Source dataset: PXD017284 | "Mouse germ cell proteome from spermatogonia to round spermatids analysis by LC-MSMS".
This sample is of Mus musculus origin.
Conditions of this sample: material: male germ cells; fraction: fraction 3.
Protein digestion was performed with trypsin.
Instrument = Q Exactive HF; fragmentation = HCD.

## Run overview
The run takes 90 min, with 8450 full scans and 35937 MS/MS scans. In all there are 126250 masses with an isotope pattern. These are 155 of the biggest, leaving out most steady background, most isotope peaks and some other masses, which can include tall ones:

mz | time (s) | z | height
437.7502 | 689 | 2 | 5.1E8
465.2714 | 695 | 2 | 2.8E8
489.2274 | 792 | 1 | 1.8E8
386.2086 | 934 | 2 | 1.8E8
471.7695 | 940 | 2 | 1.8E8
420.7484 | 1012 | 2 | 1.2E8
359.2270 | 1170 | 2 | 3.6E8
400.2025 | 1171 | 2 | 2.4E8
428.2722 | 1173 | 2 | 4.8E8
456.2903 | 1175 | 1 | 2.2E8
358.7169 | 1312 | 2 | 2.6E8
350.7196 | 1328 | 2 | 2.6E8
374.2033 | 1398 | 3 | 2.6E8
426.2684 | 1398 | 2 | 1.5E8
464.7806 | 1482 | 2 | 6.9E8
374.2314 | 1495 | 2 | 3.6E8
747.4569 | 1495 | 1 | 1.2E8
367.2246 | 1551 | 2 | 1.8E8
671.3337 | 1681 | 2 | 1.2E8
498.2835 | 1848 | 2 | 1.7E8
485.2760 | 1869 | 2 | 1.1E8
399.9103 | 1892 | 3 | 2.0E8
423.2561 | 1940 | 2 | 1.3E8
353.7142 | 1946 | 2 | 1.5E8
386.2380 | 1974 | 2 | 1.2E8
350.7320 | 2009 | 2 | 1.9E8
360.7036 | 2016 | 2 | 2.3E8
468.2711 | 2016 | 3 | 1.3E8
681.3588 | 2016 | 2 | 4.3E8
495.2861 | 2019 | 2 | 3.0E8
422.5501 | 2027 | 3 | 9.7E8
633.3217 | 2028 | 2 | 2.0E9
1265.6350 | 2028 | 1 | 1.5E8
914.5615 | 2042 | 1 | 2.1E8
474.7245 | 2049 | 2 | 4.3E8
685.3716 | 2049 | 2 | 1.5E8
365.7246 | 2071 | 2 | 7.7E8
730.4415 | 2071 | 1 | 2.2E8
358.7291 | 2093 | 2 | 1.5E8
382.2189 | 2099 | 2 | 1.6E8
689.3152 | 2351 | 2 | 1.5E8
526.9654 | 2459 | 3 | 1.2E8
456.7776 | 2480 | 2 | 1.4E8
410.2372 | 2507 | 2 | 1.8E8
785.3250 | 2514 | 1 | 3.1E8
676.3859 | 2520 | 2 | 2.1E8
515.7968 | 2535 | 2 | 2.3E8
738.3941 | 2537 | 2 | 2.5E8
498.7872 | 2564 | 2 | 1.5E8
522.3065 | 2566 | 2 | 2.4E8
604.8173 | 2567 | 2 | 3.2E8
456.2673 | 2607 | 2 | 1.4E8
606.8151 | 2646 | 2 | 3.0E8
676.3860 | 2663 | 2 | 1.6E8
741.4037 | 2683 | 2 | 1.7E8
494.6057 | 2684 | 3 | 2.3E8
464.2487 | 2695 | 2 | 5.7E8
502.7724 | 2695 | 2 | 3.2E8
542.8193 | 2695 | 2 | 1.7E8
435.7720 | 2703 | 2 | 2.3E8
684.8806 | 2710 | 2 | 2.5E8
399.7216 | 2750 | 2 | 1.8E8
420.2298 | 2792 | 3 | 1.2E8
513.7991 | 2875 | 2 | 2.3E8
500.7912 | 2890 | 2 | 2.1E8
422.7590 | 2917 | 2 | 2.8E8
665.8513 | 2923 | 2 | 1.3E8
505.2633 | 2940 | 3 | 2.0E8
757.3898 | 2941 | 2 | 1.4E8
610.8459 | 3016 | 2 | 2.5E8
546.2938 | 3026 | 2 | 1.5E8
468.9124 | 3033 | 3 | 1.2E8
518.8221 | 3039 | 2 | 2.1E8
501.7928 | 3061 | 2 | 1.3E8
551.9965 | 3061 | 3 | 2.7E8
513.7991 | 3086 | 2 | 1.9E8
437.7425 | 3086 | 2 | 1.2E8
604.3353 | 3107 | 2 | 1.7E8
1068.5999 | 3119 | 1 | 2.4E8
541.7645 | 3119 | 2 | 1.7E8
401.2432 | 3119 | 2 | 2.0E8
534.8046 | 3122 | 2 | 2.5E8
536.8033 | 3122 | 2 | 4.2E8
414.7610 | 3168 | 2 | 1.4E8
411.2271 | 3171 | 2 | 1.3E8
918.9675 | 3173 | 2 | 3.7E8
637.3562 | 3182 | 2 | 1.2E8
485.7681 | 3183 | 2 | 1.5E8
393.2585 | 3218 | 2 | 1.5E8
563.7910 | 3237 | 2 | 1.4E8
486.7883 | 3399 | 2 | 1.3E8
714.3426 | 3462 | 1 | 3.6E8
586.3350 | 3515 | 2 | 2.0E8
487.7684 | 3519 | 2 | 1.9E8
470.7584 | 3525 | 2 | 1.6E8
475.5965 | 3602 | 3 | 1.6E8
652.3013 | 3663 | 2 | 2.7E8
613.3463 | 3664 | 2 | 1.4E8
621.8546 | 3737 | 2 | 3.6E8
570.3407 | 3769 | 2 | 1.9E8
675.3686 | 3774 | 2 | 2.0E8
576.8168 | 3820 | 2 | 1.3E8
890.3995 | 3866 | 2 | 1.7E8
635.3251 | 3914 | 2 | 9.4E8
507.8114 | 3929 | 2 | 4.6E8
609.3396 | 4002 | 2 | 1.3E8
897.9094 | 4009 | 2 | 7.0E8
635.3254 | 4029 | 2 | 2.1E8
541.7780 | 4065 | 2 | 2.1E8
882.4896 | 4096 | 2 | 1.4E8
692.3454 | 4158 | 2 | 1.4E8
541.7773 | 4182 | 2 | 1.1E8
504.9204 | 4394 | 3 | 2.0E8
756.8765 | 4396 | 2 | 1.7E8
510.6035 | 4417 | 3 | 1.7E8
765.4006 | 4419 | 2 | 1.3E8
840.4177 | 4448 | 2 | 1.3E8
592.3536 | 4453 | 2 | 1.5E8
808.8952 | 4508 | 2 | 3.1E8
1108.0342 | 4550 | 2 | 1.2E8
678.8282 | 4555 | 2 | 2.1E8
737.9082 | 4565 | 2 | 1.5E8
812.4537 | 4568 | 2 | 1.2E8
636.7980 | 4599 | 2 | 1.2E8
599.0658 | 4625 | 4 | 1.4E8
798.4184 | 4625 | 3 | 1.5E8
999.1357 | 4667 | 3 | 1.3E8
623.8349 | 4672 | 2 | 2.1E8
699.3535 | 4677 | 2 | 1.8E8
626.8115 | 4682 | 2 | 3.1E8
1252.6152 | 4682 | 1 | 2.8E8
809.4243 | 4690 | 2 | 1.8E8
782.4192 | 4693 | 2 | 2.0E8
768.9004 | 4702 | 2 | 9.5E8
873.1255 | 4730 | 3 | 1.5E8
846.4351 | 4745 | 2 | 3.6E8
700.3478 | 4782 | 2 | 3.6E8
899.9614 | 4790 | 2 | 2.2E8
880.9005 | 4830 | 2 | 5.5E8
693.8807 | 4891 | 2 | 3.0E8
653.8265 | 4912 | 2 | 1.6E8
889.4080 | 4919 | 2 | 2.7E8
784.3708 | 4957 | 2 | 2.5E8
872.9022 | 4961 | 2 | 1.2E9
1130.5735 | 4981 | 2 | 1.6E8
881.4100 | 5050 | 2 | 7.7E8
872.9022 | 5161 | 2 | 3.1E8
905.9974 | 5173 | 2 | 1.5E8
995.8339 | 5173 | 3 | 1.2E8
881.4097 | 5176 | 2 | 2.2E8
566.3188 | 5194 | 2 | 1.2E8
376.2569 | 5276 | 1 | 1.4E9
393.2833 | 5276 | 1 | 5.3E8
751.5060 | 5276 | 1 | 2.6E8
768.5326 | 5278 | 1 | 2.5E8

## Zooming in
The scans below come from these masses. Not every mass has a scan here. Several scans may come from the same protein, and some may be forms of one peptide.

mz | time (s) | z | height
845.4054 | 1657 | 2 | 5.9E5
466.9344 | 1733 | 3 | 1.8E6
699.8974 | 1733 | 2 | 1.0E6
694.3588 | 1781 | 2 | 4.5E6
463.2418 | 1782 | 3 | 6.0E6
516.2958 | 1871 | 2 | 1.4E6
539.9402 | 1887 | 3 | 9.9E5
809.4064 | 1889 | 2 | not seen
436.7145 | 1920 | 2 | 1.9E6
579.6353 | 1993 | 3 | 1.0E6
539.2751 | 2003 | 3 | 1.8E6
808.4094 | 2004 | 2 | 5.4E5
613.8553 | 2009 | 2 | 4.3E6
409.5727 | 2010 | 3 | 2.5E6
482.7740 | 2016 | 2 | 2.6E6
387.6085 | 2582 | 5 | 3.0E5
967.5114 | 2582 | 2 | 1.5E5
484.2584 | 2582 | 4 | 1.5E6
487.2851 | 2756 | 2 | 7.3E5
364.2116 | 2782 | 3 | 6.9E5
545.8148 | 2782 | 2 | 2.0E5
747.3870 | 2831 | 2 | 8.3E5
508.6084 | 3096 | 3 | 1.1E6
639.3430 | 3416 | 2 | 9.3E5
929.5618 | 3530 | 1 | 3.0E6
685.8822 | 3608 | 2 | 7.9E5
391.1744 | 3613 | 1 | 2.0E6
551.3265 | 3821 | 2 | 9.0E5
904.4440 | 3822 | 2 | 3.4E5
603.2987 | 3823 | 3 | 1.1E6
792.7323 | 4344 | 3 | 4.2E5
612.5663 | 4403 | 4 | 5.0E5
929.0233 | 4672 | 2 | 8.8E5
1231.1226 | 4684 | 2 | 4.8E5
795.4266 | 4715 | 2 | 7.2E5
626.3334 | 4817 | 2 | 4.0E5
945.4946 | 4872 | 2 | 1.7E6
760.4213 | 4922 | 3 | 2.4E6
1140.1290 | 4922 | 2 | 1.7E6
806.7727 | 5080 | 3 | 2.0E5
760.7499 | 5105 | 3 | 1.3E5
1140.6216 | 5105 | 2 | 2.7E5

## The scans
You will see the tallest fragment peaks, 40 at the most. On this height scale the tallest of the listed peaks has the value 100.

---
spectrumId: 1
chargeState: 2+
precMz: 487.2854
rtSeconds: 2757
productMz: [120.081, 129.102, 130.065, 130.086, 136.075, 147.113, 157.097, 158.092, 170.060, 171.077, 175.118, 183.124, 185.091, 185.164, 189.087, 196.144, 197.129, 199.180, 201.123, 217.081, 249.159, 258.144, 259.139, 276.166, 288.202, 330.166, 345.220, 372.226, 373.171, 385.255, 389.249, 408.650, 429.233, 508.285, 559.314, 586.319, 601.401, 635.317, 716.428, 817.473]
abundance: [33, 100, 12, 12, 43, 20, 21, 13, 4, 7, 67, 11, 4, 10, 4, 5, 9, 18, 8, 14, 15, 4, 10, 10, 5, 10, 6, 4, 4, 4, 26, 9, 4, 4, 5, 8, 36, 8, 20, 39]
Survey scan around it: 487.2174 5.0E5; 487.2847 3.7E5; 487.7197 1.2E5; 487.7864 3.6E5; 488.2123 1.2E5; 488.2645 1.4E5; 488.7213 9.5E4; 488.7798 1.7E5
Peaks accounted for:
129.10,a2
157.10,b2
158.09,y1-NH3
175.12,y1
189.09,internal TD-CO
201.12,internal VT
217.08,internal TD
258.14,b3
259.14,y2-NH3
276.17,y2
330.17,internal TDI
372.23,y3-NH3
373.17,b4
389.25,y3
429.23,internal VTDI
601.40,y5
716.43,y6
817.47,y7
Best candidate: GVTDIVITR 99%
From: 2-oxoglutarate and iron-dependent oxygenase domain-containing protein 3 (Ogfod3, Q9D136)

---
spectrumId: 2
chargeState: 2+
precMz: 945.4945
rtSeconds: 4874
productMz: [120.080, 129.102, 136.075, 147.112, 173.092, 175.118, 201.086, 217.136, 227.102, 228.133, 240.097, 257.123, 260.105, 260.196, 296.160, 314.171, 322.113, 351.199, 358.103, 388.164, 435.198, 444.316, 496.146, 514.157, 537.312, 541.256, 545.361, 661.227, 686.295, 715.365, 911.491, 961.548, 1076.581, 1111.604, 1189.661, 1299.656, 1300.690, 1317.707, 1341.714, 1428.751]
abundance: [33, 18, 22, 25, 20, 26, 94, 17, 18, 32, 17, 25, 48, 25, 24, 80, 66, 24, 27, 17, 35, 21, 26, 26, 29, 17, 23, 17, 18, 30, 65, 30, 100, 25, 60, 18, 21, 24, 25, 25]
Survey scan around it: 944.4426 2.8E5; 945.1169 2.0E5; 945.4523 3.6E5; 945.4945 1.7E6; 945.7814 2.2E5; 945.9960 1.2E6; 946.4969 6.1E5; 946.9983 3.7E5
Peaks accounted for:
129.10,y1-H2O
147.11,y1
173.09,a2
201.09,b2
257.12,internal QQ
260.11,internal MQ
260.20,y2
296.16,b3-H2O
314.17,b3
388.16,internal MQQ
444.32,y4
545.36,y5
961.55,y9
1076.58,y10
1189.66,y11
1300.69,y12-NH3
1317.71,y12
1428.75,y13-NH3
Best candidate: EALMQQLN[+0.9840]SESLTALLK 99%
From: Peroxisomal biogenesis factor 3 (Pex3, Q9QXY9)

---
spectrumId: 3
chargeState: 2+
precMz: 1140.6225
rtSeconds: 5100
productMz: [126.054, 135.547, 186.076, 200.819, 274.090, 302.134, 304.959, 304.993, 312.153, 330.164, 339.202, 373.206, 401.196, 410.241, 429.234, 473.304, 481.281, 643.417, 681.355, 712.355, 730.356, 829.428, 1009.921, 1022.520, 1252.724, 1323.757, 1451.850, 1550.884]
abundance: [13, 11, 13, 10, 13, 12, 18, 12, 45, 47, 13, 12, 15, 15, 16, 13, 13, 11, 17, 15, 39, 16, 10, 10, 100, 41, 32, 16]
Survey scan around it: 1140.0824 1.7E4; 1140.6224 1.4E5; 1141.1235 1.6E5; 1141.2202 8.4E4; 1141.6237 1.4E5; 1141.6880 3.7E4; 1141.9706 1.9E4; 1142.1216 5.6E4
Peaks accounted for:
302.13,internal TEA
312.15,b3-H2O
330.16,b3
339.20,internal PQL
410.24,internal APQL
429.23,b4
473.30,y4
643.42,y6
712.36,b7-H2O
730.36,b7
829.43,b8
1252.72,y12
1323.76,y13
1550.88,y15
Best candidate: N[+0.9840]TLVTEAVQAPQLAAEAVNVIK 85%
From: H/ACA ribonucleoprotein complex subunit DKC1 (Dkc1, Q9ESX5)

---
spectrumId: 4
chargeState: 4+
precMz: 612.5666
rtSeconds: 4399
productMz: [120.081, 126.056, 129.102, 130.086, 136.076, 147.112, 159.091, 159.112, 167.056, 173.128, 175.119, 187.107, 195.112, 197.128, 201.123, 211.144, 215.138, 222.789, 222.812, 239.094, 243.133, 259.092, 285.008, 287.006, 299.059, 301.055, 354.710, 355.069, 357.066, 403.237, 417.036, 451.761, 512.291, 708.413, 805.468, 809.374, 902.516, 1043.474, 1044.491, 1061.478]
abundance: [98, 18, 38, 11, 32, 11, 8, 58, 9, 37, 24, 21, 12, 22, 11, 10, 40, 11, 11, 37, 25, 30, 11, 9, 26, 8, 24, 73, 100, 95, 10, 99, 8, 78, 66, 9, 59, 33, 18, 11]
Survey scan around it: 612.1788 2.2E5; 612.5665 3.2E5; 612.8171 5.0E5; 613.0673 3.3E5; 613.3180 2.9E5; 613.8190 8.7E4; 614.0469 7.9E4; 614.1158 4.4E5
Peaks accounted for:
120.08,imm. F
159.11,a2
173.13,internal SL-CO
175.12,y1
187.11,b2
195.11,internal PP
197.13,internal PV
201.12,internal SL
211.14,internal LP
215.14,internal LE-CO
243.13,internal LE
259.09,internal EE
354.71,y6²⁺
403.24,y7²⁺
451.76,y8²⁺
512.29,y4
708.41,y6
805.47,y7
809.37,b8-H2O
902.52,y8
1043.47,b10-H2O
1061.48,b10
Best candidate: SVLDHTSSFSLEELPPPVHLSR 90%
From: Tudor domain-containing protein 7 (Tdrd7, Q8K1H1)

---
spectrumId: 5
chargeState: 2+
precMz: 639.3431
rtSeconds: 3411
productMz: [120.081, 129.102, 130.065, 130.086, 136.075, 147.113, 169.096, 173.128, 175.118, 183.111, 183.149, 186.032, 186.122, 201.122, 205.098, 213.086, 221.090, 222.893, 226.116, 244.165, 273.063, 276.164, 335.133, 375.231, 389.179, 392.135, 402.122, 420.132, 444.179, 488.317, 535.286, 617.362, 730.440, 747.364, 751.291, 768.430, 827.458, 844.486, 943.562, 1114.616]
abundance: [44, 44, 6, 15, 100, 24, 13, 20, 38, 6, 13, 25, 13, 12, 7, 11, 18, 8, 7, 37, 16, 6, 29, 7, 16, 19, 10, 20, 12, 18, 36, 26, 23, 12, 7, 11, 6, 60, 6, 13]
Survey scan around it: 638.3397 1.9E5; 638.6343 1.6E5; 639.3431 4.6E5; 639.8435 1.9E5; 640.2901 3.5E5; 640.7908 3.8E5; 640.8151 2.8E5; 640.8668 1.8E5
Peaks accounted for:
136.08,imm. Y
173.13,internal VT-CO
175.12,y1
183.11,internal VT-H2O
201.12,internal VT
221.09,b2
276.16,y2
335.13,b3
375.23,y3
488.32,y4
617.36,y5
730.44,y6
827.46,y7-NH3
844.49,y7
943.56,y8
1114.62,y10
Best candidate: YGNVNLELVTR 99%
From: Zinc finger protein 654 (Znf654, Q9DAU9)

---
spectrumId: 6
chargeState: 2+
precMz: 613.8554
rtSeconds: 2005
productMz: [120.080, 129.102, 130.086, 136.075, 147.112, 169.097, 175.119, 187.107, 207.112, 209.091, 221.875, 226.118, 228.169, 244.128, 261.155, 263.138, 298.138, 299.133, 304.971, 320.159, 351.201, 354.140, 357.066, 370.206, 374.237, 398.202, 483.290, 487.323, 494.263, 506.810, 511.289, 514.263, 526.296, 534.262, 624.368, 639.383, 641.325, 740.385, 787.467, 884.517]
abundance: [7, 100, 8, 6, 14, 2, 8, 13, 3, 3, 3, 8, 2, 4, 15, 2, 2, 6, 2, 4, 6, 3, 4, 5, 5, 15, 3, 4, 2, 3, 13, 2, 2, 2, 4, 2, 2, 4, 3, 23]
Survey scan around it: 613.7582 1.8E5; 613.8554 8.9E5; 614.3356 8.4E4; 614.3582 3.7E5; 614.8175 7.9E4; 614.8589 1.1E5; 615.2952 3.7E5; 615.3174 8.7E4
Peaks accounted for:
129.10,y1-H2O
130.09,y1-NH3
147.11,y1
187.11,a2
244.13,y2-NH3
261.16,y2
299.13,internal PSN
374.24,y3
398.20,internal PSNV
487.32,y4
506.81,y9²⁺
511.29,internal PSNVL
624.37,internal PSNVLI
641.33,b6
740.39,b7
787.47,y7
884.52,y8
Best candidate: DVKPSNVLINK 99%
From: Dual specificity mitogen-activated protein kinase kinase 3 (Map2k3, O09110)

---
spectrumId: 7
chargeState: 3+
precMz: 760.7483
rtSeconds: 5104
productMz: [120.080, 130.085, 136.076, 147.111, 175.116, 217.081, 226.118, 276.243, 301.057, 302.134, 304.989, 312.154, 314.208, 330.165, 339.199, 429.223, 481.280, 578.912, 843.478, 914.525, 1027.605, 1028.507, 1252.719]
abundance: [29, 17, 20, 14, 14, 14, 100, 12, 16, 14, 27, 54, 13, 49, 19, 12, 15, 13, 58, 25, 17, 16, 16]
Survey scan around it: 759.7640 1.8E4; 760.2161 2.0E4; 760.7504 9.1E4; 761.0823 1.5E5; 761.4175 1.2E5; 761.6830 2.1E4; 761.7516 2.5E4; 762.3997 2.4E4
Peaks accounted for:
130.09,y1-NH3
147.11,y1
217.08,b2
226.12,internal PQ
302.13,internal TEA
312.15,b3-H2O
330.17,b3
339.20,internal PQL
843.48,y8
914.53,y9
1027.61,y10
1028.51,b10
1252.72,y12
Best candidate: N[+0.9840]TLVTEAVQAPQLAAEAVNVIK 90%
From: H/ACA ribonucleoprotein complex subunit DKC1 (Dkc1, Q9ESX5)

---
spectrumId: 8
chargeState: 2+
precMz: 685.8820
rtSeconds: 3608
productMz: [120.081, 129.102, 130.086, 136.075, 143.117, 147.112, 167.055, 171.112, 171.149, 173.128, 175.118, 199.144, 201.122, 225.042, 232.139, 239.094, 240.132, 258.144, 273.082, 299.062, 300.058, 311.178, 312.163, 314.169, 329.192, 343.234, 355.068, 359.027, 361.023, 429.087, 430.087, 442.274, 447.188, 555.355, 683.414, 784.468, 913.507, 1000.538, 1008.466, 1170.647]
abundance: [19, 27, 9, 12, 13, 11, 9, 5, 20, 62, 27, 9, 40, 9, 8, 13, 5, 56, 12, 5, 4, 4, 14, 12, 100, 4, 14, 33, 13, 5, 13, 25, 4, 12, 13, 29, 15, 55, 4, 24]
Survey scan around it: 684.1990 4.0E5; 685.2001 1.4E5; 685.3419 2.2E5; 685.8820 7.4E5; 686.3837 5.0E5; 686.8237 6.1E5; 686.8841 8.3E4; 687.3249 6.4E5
Peaks accounted for:
143.12,internal LG-CO
171.11,internal LG
173.13,a2
175.12,y1
201.12,b2
232.14,y2
240.13,b3-H2O
258.14,b3
312.16,y3-NH3
329.19,y3
442.27,y4
555.36,y5
683.41,y6
784.47,y7
913.51,y8
1000.54,y9
1170.65,y11
Best candidate: SLGLSETQIIPGR 99%
From: Intermembrane lipid transfer protein VPS13B (Vps13b, Q80TY5)

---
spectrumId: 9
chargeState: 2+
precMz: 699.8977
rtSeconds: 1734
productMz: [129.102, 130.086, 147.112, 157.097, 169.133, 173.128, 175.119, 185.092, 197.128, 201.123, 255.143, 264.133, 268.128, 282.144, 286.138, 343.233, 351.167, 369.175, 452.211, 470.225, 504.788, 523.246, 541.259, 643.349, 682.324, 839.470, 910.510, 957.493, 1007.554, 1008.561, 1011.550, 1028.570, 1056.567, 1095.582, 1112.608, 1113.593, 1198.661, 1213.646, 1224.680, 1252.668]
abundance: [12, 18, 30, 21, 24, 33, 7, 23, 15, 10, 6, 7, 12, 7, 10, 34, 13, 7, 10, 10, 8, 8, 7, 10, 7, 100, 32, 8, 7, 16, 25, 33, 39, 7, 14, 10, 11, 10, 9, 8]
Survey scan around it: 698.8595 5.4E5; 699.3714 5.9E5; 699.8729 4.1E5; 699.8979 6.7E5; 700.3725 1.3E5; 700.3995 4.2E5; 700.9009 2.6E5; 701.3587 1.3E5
Peaks accounted for:
129.10,y1-H2O
130.09,y1-NH3
147.11,y1
173.13,a2
201.12,b2
343.23,y3
957.49,b9
1028.57,a10
1056.57,b10
1198.66,y11
1252.67,b12
Best candidate: TVTESRPVSVPVK 90%
From: Intermembrane lipid transfer protein VPS13B (Vps13b, Q80TY5)
Probably mixed in: SPTTTAPVSAAAAPR, charge 2, m/z 699.37; its peaks: y1 175.12, b2 185.09, b3 286.14, y7 643.35, y9 839.47, y10 910.51, y11 1011.55, y12 1112.61, y13 1213.65

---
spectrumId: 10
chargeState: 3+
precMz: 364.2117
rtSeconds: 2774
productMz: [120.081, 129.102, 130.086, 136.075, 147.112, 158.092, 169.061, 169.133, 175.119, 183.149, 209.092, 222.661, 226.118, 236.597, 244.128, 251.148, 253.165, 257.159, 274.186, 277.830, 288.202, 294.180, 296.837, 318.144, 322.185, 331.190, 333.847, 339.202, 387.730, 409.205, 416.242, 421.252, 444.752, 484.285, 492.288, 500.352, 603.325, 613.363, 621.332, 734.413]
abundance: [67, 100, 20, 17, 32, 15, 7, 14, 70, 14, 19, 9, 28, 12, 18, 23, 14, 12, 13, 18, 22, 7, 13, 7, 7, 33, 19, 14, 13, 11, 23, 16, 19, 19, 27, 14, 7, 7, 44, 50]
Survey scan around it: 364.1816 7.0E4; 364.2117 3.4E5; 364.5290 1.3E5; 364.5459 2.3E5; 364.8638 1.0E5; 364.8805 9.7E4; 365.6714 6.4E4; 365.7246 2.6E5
Peaks accounted for:
120.08,imm. F
158.09,y1-NH3
175.12,y1
257.16,y2-NH3
274.19,y2
339.20,b3-H2O
421.25,y3
492.29,y4
603.33,y5-H2O
621.33,y5
734.41,y6
Best candidate: IDKLEAFVR 99%
From: Biogenesis of lysosome-related organelles complex 1 subunit 4 (Bloc1s4, Q8VED2)

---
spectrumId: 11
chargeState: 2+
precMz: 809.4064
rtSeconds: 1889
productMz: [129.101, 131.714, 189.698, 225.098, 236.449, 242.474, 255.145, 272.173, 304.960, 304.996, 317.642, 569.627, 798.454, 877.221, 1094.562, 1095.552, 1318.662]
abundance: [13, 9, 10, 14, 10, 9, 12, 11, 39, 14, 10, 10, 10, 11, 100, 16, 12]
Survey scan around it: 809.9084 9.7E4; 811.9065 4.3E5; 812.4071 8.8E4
Peaks accounted for:
225.10,internal SH
255.15,y2-NH3
272.17,y2
1094.56,y10
1318.66,y12
Best candidate: WLSHPVSNEQPAPR 60%
From: Nicolin-1 (Nicn1, Q9CQM0), if the peptide is right

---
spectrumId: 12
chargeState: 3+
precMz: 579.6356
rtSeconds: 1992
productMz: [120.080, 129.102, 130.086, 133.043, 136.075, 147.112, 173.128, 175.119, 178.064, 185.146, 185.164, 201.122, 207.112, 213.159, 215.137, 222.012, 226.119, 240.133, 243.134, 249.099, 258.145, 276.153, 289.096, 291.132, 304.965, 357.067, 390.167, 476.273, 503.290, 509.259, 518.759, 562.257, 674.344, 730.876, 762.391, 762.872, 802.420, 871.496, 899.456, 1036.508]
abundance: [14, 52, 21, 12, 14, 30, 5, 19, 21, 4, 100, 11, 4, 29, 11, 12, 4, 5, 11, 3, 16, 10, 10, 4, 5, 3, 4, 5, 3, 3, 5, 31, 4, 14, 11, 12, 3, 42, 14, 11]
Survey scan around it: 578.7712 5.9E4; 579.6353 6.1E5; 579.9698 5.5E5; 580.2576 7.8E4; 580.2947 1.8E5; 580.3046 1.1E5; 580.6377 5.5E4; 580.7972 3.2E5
Peaks accounted for:
129.10,y1-H2O
130.09,y1-NH3
147.11,y1
173.13,internal SL-CO
185.16,a2
201.12,internal SL
213.16,b2
215.14,internal LE-CO
243.13,internal LE
258.15,y2-H2O
276.15,y2
390.17,internal LEM[+15.9949]
476.27,y4
518.76,y9²⁺
730.88,y13-CH4SO²⁺
762.39,y7
762.87,y13²⁺
899.46,y8
1036.51,y9
Best candidate: LVLEM[+15.9949]VHHNTASLEK 99%
From: Tyrosine-protein kinase BAZ1B (Baz1b, Q9Z277)

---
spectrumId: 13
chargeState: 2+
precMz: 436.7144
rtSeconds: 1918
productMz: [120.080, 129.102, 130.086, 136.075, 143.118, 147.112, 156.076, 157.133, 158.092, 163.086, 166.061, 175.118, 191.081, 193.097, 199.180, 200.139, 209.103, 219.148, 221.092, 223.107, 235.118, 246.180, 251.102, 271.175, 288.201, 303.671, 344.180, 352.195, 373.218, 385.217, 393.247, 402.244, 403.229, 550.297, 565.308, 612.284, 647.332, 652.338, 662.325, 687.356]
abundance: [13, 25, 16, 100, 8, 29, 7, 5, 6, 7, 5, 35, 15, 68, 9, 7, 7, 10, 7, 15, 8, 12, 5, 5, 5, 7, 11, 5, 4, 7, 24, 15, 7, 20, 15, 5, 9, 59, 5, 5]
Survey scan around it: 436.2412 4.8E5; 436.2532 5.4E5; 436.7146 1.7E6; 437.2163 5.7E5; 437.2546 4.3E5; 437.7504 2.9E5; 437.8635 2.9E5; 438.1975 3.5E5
Peaks accounted for:
136.08,imm. Y
158.09,y1-NH3
175.12,y1
193.10,a2
221.09,b2
223.11,internal YS-CO
251.10,internal YS
271.18,y2-NH3
288.20,y2
385.22,y3-NH3
402.24,y3
565.31,y4
652.34,y5
Best candidate: GYSYNIR 99%
From: DNA primase large subunit (Prim2, P33610)

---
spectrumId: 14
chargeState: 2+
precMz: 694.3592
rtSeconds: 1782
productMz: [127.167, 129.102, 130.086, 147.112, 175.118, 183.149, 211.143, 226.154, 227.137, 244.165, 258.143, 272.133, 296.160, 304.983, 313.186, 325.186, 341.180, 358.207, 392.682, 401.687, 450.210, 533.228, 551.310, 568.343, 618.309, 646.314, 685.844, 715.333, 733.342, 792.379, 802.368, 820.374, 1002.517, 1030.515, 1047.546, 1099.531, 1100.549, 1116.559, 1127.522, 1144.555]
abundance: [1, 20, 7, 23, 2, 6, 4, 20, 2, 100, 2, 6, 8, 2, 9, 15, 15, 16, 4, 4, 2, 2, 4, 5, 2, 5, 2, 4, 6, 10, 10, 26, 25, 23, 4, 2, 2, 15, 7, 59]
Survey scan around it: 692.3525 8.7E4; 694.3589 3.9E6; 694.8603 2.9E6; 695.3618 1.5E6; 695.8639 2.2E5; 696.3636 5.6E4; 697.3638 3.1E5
Peaks accounted for:
129.10,y1-H2O
130.09,y1-NH3
147.11,y1
183.15,internal PL-CO
211.14,internal PL
226.15,y2-H2O
227.14,y2-NH3
244.17,y2
272.13,b2
325.19,internal PLN
341.18,y3-NH3
358.21,y3
401.69,b8-H2O²⁺
450.21,b9-H2O²⁺
533.23,b5
568.34,y5
646.31,b6
685.84,parent-NH3²⁺
715.33,b7-H2O
733.34,b7
792.38,a8
802.37,b8-H2O
820.37,b8
1002.52,a10
1030.52,b10
1116.56,a11
1127.52,b11-NH3
1144.56,b11
Best candidate: RDSSSLSSPLNPK 99%
From: Tyrosine-protein kinase BAZ1B (Baz1b, Q9Z277)

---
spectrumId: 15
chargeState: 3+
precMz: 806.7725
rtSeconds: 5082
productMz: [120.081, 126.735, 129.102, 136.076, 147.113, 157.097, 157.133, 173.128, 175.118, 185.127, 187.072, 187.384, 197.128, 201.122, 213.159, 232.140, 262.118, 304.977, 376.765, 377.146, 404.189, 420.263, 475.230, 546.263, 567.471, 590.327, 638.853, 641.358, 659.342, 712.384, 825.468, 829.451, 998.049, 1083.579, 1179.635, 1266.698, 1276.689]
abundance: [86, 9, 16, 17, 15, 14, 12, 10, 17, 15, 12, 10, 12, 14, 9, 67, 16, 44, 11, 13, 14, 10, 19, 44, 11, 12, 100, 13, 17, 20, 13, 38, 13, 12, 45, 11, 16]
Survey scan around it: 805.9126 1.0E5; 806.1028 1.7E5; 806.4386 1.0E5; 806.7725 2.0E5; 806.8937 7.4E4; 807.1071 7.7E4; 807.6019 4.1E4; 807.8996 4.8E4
Peaks accounted for:
129.10,internal VG-CO
157.10,internal VG
157.13,internal AI-CO
175.12,y1
185.13,internal AI
187.07,internal GE
197.13,internal PV
213.16,internal LV
232.14,y2
404.19,y4
475.23,y5
546.26,y6
590.33,y13²⁺
638.85,y14²⁺
641.36,b6
659.34,y7
712.38,b7
825.47,b8
829.45,y9
1179.64,y13
1276.69,y14
Best candidate: LGEELVAIVESPPGPVGLLAAGDGR via the M+2 peak 99%
From: Zinc finger protein 654 (Znf654, Q9DAU9)

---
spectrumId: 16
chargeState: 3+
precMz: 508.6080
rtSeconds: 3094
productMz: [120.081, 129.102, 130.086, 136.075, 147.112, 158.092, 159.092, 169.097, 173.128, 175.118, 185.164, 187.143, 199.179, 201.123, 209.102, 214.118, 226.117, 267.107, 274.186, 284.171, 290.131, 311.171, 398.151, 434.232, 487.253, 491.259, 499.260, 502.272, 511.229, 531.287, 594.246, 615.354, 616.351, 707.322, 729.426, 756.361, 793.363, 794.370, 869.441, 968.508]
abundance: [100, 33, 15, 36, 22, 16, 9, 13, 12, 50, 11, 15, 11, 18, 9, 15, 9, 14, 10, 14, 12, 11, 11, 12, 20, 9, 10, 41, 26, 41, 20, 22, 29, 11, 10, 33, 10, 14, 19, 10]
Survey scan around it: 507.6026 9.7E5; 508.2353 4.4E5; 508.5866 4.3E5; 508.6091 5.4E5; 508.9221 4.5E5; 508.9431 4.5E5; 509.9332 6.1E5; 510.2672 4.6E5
Peaks accounted for:
129.10,y1-H2O
130.09,y1-NH3
147.11,y1
214.12,b2
284.17,y2
499.26,y4
756.36,y7
869.44,y8
968.51,y9
Best candidate: VNAASLVLGAESQHK 99%
From: Abnormal spindle-like microcephaly-associated protein homolog (Aspm, Q8CJ27)
Probably mixed in: HEMLPANLIQAQR, charge 3, m/z 507.60; its peaks: y1 175.12, b2 267.11, b3 398.15, y4 502.27, b4 511.23, y5 615.35, b7 793.36

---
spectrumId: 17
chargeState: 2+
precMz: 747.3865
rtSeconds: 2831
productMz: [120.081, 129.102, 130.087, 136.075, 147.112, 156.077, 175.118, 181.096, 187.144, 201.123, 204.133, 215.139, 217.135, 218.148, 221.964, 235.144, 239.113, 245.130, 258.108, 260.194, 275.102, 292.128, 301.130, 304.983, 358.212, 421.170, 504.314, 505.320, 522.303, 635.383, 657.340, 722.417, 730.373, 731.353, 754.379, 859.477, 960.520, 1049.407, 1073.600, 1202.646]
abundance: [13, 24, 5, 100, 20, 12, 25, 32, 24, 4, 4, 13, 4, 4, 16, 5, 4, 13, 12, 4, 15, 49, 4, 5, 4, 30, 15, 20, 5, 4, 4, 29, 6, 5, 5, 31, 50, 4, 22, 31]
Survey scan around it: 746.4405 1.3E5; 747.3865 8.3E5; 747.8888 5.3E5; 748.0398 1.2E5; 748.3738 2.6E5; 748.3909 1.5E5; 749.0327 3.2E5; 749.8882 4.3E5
Peaks accounted for:
136.08,imm. Y
175.12,y1
187.14,internal IT-CO
201.12,internal SI
215.14,internal IT
239.11,internal TH
258.11,internal QE
275.10,b2-NH3
292.13,b2
421.17,b3
522.30,y4
635.38,y5
657.34,y11-NH3²⁺
722.42,y6
859.48,y7
960.52,y8
1073.60,y9
1202.65,y10
Best candidate: YQEITHSIYLAR 99%
From: Tyrosine-protein kinase BAZ1B (Baz1b, Q9Z277)

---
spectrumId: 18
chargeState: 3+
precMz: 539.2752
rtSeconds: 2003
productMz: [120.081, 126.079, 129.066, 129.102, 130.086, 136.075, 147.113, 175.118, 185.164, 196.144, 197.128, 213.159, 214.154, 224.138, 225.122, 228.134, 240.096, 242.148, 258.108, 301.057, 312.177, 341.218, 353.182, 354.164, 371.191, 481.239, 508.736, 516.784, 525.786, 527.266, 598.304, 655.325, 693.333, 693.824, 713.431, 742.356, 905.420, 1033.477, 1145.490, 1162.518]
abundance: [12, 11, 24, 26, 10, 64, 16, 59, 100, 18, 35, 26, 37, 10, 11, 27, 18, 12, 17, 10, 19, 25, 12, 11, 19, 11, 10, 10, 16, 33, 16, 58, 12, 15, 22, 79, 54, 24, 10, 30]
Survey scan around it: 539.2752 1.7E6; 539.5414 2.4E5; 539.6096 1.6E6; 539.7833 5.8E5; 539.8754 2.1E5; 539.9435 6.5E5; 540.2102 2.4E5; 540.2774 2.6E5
Peaks accounted for:
129.07,internal GA
136.08,imm. Y
175.12,y1
185.16,a2
213.16,b2
214.15,internal QI-CO
228.13,internal VQ
240.10,internal EQ-H2O
242.15,internal QI
258.11,internal EQ
312.18,y2
341.22,b3
353.18,internal QIE-H2O
371.19,internal QIE
527.27,y4
598.30,y5
655.33,y6
693.33,y12-H2O²⁺
693.82,y12-NH3²⁺
742.36,y7
905.42,y8
1033.48,y9
1145.49,y10-NH3
1162.52,y10
Best candidate: IVQIEQYSGASQHR 99%
From: Intermembrane lipid transfer protein VPS13B (Vps13b, Q80TY5)

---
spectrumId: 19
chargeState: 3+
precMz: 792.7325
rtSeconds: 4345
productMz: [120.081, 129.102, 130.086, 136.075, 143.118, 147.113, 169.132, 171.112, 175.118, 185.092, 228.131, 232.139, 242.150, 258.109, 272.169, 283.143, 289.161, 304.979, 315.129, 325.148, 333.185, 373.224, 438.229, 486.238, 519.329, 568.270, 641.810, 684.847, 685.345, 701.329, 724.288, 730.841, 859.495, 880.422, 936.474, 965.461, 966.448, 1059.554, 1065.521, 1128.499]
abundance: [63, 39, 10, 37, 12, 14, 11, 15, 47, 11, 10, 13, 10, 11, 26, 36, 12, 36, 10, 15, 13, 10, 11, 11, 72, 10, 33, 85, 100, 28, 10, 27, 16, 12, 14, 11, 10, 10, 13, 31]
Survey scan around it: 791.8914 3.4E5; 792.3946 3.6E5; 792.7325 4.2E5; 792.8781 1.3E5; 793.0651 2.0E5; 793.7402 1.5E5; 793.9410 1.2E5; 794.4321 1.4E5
Peaks accounted for:
120.08,imm. F
129.10,y1-H2O
130.09,y1-NH3
147.11,y1
169.13,a2
315.13,internal GQE
373.22,internal PFK
486.24,b5
519.33,y4
936.47,y8
1065.52,y9
Best candidate: VPSAMVGLGQEIQEQSSDPFKK via the M+1 peak 60%
From: Glutamine and serine-rich protein 1 (Qser1, A0A338P6K9), if the peptide is right

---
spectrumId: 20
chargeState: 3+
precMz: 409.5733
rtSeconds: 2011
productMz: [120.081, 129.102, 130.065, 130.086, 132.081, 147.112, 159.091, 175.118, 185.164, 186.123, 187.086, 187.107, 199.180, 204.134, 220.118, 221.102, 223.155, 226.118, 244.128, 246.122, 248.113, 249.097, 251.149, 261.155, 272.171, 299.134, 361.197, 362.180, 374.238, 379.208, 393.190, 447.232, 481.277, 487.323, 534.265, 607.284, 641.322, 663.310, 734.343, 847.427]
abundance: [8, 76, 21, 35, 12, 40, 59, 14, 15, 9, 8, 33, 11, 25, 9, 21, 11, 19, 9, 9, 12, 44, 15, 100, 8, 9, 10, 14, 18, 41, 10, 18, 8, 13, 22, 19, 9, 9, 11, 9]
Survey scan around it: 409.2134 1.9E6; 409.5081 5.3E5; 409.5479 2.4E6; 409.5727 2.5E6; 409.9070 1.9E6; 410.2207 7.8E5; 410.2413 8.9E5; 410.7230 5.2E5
Same neutral mass as scan 6, in a different charge state and at about the same time. Recurring here: scan 6's b6, y1, y2, y3 and y4.
Peaks accounted for:
129.10,y1-H2O
130.09,y1-NH3
147.11,y1
187.11,a2
244.13,y2-NH3
261.16,y2
299.13,internal PSN
374.24,y3
487.32,y4
641.32,b6
Best candidate: DVKPSNVLINK 99%
From: Dual specificity mitogen-activated protein kinase kinase 3 (Map2k3, O09110)

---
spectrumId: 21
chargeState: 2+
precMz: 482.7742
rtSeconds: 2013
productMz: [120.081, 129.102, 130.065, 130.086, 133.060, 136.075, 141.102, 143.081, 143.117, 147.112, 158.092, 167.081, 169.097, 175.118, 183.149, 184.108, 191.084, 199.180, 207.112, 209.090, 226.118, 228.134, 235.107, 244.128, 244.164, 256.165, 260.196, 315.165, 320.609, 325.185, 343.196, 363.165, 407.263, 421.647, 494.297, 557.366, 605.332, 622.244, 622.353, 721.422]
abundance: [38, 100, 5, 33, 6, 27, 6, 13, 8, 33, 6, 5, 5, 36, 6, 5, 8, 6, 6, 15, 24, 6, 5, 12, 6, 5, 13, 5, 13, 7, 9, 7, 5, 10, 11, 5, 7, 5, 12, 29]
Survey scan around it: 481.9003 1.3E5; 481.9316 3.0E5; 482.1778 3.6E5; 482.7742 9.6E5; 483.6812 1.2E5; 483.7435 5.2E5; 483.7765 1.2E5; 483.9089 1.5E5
Peaks accounted for:
120.08,imm. F
129.10,y1-H2O
130.09,y1-NH3
147.11,y1
207.11,internal SF-CO
226.12,b2-H2O
228.13,internal VQ
235.11,internal SF
244.13,b2
260.20,y2
315.17,internal VQS
325.19,b3-H2O
343.20,b3
363.17,internal QSF
407.26,y3
494.30,y4
605.33,y5-NH3
622.35,y5
721.42,y6
Best candidate: DKVQSFLK 99%
From: DNA primase large subunit (Prim2, P33610)

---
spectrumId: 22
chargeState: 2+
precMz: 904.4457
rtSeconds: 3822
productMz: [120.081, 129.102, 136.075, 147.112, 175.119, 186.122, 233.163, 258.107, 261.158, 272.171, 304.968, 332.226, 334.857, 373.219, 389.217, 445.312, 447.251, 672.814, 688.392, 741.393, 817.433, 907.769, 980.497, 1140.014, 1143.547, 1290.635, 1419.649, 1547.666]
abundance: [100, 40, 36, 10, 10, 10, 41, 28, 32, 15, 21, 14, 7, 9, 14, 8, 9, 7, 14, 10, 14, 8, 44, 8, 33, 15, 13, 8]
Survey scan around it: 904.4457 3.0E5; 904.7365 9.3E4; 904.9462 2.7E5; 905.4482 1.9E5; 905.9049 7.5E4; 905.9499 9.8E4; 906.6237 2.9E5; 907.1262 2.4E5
Peaks accounted for:
120.08,imm. F
129.10,y1-H2O
136.08,imm. Y
147.11,y1
186.12,internal GK
233.16,a2
258.11,internal QE
261.16,b2
332.23,y3
389.22,b3
445.31,y4
688.39,y6
817.43,y7
980.50,y8
1143.55,y9
1290.64,y10
1419.65,y11
Best candidate: FLQEFYYENELGKK 99%
From: DNA replication licensing factor MCM7 (Mcm7, Q61881)

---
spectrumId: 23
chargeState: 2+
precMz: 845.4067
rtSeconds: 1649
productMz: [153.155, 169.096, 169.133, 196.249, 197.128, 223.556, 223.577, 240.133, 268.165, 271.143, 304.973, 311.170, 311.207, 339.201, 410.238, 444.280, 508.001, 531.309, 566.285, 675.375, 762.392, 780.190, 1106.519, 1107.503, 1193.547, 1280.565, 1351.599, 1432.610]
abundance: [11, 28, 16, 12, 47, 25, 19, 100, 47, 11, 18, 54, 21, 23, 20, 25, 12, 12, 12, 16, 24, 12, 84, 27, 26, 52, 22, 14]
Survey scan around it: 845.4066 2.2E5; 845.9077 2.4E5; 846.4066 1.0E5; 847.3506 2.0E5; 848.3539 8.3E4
Peaks accounted for:
169.10,internal PA
169.13,a2
197.13,b2
240.13,internal PAA
268.17,b3
311.17,internal PAAA
311.21,a4
339.20,b4
410.24,b5
444.28,y4
531.31,y5
566.29,b7-H2O
675.38,y7
762.39,y8
1106.52,y11
1193.55,y12
1280.57,y13
1351.60,y14
Best candidate: VPAAASSPSC[+57.0215]SGSSPSLK 99%
From: Glutamine and serine-rich protein 1 (Qser1, A0A338P6K9)

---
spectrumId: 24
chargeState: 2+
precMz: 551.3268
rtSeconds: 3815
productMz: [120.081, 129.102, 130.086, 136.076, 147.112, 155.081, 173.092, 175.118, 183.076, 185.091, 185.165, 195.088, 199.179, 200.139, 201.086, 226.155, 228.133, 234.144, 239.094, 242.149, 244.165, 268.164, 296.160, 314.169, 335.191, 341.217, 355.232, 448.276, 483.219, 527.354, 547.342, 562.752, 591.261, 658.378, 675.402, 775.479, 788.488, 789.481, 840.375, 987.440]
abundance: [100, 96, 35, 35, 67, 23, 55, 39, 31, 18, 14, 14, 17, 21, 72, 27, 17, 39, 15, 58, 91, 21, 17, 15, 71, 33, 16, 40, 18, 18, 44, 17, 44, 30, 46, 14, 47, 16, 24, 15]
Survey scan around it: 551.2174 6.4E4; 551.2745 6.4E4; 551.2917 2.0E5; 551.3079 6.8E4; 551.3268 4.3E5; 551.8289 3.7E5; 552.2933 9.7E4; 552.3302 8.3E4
Peaks accounted for:
129.10,y1-H2O
130.09,y1-NH3
147.11,y1
173.09,a2
183.08,b2-H2O
200.14,internal QV-CO
201.09,b2
228.13,internal QV
234.14,y2
242.15,internal LQ
296.16,b3-H2O
314.17,b3
335.19,y3
341.22,internal LQV
355.23,internal ILQ
448.28,y4
547.34,y5
658.38,y6-NH3
675.40,y6
788.49,y7
Best candidate: EAILQVITSK 99%
From: ATPase family gene 2 protein homolog B (Afg2b, A0A7N9VSG0)

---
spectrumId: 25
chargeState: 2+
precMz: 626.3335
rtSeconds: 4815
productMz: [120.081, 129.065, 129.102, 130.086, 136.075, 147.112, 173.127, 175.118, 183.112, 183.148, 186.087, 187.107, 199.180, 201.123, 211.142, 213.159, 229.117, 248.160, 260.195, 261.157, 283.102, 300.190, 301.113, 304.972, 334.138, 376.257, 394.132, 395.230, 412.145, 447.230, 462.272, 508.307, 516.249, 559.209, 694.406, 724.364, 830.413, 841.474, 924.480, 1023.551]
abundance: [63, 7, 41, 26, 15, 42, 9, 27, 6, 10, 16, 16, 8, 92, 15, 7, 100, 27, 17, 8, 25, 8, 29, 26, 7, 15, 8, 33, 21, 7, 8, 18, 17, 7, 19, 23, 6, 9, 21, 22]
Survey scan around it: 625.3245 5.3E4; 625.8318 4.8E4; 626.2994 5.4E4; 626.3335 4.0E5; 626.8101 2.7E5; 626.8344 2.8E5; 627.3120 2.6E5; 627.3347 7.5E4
Peaks accounted for:
120.08,imm. F
129.10,y1-H2O
130.09,y1-NH3
147.11,y1
187.11,internal VS
201.12,a2
229.12,b2
260.20,y2
261.16,internal IF
300.19,a3
334.14,internal FDA
462.27,y4
724.36,y6
924.48,y8
1023.55,y9
Best candidate: VEVSIFDAMLK 99%
From: Intermembrane lipid transfer protein VPS13B (Vps13b, Q80TY5)

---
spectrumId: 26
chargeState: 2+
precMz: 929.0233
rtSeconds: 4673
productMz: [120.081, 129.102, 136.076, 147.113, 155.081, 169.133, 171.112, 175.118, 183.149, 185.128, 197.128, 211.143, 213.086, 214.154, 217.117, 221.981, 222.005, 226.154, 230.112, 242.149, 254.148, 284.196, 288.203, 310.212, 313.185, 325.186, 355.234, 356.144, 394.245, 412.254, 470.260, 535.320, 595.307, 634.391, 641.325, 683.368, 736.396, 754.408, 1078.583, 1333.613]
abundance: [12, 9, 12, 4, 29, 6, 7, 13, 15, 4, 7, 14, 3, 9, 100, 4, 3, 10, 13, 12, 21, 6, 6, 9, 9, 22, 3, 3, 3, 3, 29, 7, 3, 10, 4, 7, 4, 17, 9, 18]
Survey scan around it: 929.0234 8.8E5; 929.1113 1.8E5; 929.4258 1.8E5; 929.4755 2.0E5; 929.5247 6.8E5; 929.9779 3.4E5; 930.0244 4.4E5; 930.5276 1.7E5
Peaks accounted for:
155.08,internal PG
169.13,internal PV-CO
171.11,internal LG
183.15,internal PL-CO
197.13,internal PV
211.14,internal PL
214.15,a2
217.12,y2
242.15,b2
254.15,internal VPG
284.20,internal ILG
310.21,internal PLV
325.19,internal PVQ
355.23,b3
394.25,b4-H2O
412.25,b4
470.26,y5
535.32,internal PVQPL
595.31,b6-NH3
634.39,internal PVQPLV
683.37,b7
736.40,b8-H2O
754.41,b8
1078.58,b11
Best candidate: QILGEAAAPVQPLVPGVPT 90%
From: ATP-binding cassette sub-family D member 1 (Abcd1, P48410)

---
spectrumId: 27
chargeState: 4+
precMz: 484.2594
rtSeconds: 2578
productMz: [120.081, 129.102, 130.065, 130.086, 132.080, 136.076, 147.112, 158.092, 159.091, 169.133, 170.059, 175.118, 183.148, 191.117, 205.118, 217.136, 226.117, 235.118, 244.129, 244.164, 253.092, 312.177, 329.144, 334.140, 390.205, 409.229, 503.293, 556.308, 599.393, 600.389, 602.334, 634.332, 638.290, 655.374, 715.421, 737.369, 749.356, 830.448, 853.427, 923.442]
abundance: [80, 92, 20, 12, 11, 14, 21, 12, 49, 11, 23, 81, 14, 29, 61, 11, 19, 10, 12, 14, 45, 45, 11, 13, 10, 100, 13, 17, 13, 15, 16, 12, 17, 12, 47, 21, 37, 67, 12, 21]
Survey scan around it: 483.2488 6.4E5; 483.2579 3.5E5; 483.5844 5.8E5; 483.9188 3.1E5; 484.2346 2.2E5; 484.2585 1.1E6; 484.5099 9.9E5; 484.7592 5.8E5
Peaks accounted for:
158.09,y1-NH3
159.09,imm. W
175.12,y1
205.12,y3²⁺
312.18,y2
329.14,internal QEA
409.23,y3
556.31,b5
638.29,y5
655.37,b6
737.37,y6
923.44,y7
Best candidate: KVQEAVLDKWVNDPHR 99%
From: Golgi phosphoprotein 3 (Golph3, Q9CRA5)

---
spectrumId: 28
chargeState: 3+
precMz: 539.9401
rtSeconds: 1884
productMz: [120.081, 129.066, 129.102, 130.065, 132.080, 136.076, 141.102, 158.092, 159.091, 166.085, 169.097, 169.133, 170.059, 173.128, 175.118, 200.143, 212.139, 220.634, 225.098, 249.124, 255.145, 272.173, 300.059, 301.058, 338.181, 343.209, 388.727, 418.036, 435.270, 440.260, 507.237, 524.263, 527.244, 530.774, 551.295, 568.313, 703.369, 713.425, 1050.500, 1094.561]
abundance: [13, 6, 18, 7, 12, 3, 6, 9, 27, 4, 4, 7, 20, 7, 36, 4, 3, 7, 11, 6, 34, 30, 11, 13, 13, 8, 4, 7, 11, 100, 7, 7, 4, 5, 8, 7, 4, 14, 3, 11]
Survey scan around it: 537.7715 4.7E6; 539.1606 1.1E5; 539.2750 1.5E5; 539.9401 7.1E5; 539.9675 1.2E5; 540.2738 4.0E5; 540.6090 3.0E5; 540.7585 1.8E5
Peaks accounted for:
141.10,internal PA-CO
158.09,y1-NH3
159.09,imm. W
169.10,internal PA
175.12,y1
220.63,y4²⁺
225.10,internal SH
255.15,y2-NH3
272.17,y2
338.18,internal LSH
343.21,y3
440.26,y4
524.26,b4
527.24,internal PVSNE
551.30,y5-NH3
568.31,y5
1050.50,b9
1094.56,y10
Best candidate: WLSHPVSNEQPAPR 90%
From: Nicolin-1 (Nicn1, Q9CQM0)

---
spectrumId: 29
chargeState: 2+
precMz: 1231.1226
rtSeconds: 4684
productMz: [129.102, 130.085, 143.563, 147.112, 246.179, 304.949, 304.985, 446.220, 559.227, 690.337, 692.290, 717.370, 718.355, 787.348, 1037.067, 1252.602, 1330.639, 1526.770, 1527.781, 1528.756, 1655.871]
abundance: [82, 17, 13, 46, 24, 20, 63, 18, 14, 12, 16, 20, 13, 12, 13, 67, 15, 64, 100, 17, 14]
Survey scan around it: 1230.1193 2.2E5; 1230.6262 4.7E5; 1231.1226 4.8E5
Peaks accounted for:
129.10,y1-H2O
130.09,y1-NH3
147.11,y1
246.18,y2
446.22,b5
692.29,b7
717.37,y7
1330.64,y12
1526.77,y14
1527.78,y14 13C
Best candidate: SSTGLMDIKPVGWEQIGGLEDVK via the M+2 peak 90%
From: ATPase family gene 2 protein homolog B (Afg2b, A0A7N9VSG0)

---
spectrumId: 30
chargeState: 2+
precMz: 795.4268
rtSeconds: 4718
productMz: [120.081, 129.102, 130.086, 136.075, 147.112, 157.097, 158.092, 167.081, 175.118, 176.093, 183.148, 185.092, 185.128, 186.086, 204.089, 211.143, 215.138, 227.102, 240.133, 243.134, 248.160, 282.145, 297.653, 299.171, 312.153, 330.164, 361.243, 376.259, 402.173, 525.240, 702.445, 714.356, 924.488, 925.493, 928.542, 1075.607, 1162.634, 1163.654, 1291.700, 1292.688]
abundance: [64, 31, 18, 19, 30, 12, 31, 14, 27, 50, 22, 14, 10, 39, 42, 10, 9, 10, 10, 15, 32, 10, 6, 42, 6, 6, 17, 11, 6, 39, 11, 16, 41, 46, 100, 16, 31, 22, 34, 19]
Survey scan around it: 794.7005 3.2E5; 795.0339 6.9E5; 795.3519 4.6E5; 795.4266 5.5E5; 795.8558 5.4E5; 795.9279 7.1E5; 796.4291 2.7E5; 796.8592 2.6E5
Peaks accounted for:
120.08,imm. F
158.09,a2
175.12,y1
185.13,internal AL
186.09,b2
215.14,internal LT
227.10,internal PE
243.13,internal LE
282.15,b3-NH3
299.17,b3
312.15,internal LES-H2O
330.16,internal LES
702.45,y6
928.54,y8
1075.61,y9
1162.63,y10
1291.70,y11
Best candidate: NALESFPELTVITR 99%
From: Glutamine and serine-rich protein 1 (Qser1, A0A338P6K9)

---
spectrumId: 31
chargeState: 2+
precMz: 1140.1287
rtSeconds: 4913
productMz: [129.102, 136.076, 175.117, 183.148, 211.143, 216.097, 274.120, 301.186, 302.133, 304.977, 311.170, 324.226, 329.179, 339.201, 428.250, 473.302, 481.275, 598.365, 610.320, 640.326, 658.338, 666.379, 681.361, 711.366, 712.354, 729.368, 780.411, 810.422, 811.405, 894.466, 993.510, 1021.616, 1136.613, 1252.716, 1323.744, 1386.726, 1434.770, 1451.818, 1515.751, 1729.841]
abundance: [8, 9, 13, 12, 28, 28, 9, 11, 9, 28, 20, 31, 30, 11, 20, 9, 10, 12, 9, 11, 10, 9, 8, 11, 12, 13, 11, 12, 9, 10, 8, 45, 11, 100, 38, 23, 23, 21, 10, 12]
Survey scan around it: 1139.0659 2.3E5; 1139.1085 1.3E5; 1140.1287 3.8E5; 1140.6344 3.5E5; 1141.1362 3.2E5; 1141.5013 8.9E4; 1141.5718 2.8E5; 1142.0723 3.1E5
Compared with scan 7, this peptide measures about 0.98 Da lighter. Shared peaks include scan 7's y12. Moved by the same mass: that scan's b2 to 216.10, b3 to 329.18.
Peaks accounted for:
129.10,y1-H2O
216.10,b2
301.19,a3
302.13,internal TEA
311.17,b3-H2O
329.18,b3
339.20,internal PQL
428.25,b4
473.30,y4
481.28,internal PQLAA
640.33,b6-H2O
658.34,b6
711.37,b7-H2O
712.35,b7-NH3
729.37,b7
810.42,b8-H2O
811.41,b8-NH3
1252.72,y12
1323.74,y13
1434.77,y14-NH3
1451.82,y14
Best candidate: NTLVTEAVQAPQLAAEAVNVIK 90%
From: H/ACA ribonucleoprotein complex subunit DKC1 (Dkc1, Q9ESX5)

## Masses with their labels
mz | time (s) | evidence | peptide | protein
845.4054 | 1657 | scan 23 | VPAAASSPSC[+57.0215]SGSSPSLK | Qser1
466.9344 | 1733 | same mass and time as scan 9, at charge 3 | TVTESRPVSVPVK | Vps13b
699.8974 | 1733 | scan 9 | TVTESRPVSVPVK | Vps13b
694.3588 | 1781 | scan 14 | RDSSSLSSPLNPK | Baz1b
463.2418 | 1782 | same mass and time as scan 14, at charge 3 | RDSSSLSSPLNPK | Baz1b
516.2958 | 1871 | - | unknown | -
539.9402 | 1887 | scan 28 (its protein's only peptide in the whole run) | WLSHPVSNEQPAPR | Nicn1 (rests on one peptide)
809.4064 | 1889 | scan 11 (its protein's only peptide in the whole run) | WLSHPVSNEQPAPR (uncertain) | Nicn1, if the peptide is right (rests on one peptide)
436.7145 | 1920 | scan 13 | GYSYNIR | Prim2
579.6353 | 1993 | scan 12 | LVLEM[+15.9949]VHHNTASLEK | Baz1b
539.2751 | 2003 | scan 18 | IVQIEQYSGASQHR | Vps13b
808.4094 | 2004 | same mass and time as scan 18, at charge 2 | IVQIEQYSGASQHR | Vps13b
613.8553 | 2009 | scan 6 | DVKPSNVLINK | Map2k3
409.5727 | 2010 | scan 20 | DVKPSNVLINK | Map2k3
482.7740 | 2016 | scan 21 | DKVQSFLK | Prim2
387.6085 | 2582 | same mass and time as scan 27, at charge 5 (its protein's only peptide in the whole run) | KVQEAVLDKWVNDPHR | Golph3 (rests on one peptide)
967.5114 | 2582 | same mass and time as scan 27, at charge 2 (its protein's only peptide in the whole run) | KVQEAVLDKWVNDPHR | Golph3 (rests on one peptide)
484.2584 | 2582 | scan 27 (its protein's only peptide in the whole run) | KVQEAVLDKWVNDPHR | Golph3 (rests on one peptide)
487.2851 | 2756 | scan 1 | GVTDIVITR | Ogfod3
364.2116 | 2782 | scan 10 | IDKLEAFVR | Bloc1s4
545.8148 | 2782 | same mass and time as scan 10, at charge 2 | IDKLEAFVR | Bloc1s4
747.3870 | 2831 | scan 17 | YQEITHSIYLAR | Baz1b
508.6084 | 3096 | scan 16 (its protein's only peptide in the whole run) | VNAASLVLGAESQHK | Aspm (rests on one peptide)
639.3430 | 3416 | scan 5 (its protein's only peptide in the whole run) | YGNVNLELVTR | Znf654 (rests on one peptide)
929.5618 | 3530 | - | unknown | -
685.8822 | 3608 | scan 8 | SLGLSETQIIPGR | Vps13b
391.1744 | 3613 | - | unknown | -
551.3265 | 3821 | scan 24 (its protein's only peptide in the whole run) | EAILQVITSK | Afg2b (rests on one peptide)
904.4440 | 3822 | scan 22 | FLQEFYYENELGKK | Mcm7
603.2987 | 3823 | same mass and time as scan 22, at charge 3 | FLQEFYYENELGKK | Mcm7
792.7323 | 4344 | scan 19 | VPSAMVGLGQEIQEQSSDPFKK via the M+1 peak (uncertain) | Qser1, if the peptide is right
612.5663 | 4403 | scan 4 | SVLDHTSSFSLEELPPPVHLSR | Tdrd7
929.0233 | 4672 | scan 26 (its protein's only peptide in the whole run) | QILGEAAAPVQPLVPGVPT | Abcd1 (rests on one peptide)
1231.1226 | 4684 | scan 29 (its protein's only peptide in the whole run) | SSTGLMDIKPVGWEQIGGLEDVK via the M+2 peak | Afg2b (rests on one peptide)
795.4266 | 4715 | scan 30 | NALESFPELTVITR | Qser1
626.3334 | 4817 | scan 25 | VEVSIFDAMLK | Vps13b
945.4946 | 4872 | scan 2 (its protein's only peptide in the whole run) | EALMQQLN[+0.9840]SESLTALLK | Pex3 (rests on one peptide)
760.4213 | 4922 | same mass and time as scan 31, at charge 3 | NTLVTEAVQAPQLAAEAVNVIK | Dkc1
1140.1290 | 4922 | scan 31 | NTLVTEAVQAPQLAAEAVNVIK | Dkc1
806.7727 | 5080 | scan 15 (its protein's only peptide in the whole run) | LGEELVAIVESPPGPVGLLAAGDGR via the M+2 peak | Znf654 (rests on one peptide)
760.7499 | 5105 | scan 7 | N[+0.9840]TLVTEAVQAPQLAAEAVNVIK | Dkc1
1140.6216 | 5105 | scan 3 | N[+0.9840]TLVTEAVQAPQLAAEAVNVIK | Dkc1

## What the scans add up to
- Scans 5 and 15: 2 peptides of Zinc finger protein 654 (Znf654, Q9DAU9). These scans cover residues 13-37 and 147-157 of its 1112 residues.
- Scans 8, 9, 18 and 25: 4 peptides of Intermembrane lipid transfer protein VPS13B (Vps13b, Q80TY5). These scans cover residues 1024-1036, 1779-1792, 1949-1959 and 2838-2850 of its 3993 residues.
- Scans 12, 14 and 17: 3 peptides of Tyrosine-protein kinase BAZ1B (Baz1b, Q9Z277). These scans cover residues 87-101, 323-335 and 1025-1036 of its 1479 residues.
- Scans 13 and 21: 2 peptides of DNA primase large subunit (Prim2, P33610). These scans cover residues 138-145 and 344-350 of its 505 residues.
- Scans 23 and 30: 2 peptides of Glutamine and serine-rich protein 1 (Qser1, A0A338P6K9). These scans cover residues 35-52 and 1660-1673 of its 1788 residues. Scan 19 may belong here too.
- Scans 24 and 29: 2 peptides of ATPase family gene 2 protein homolog B (Afg2b, A0A7N9VSG0). These scans cover residues 370-379 and 446-468 of its 747 residues.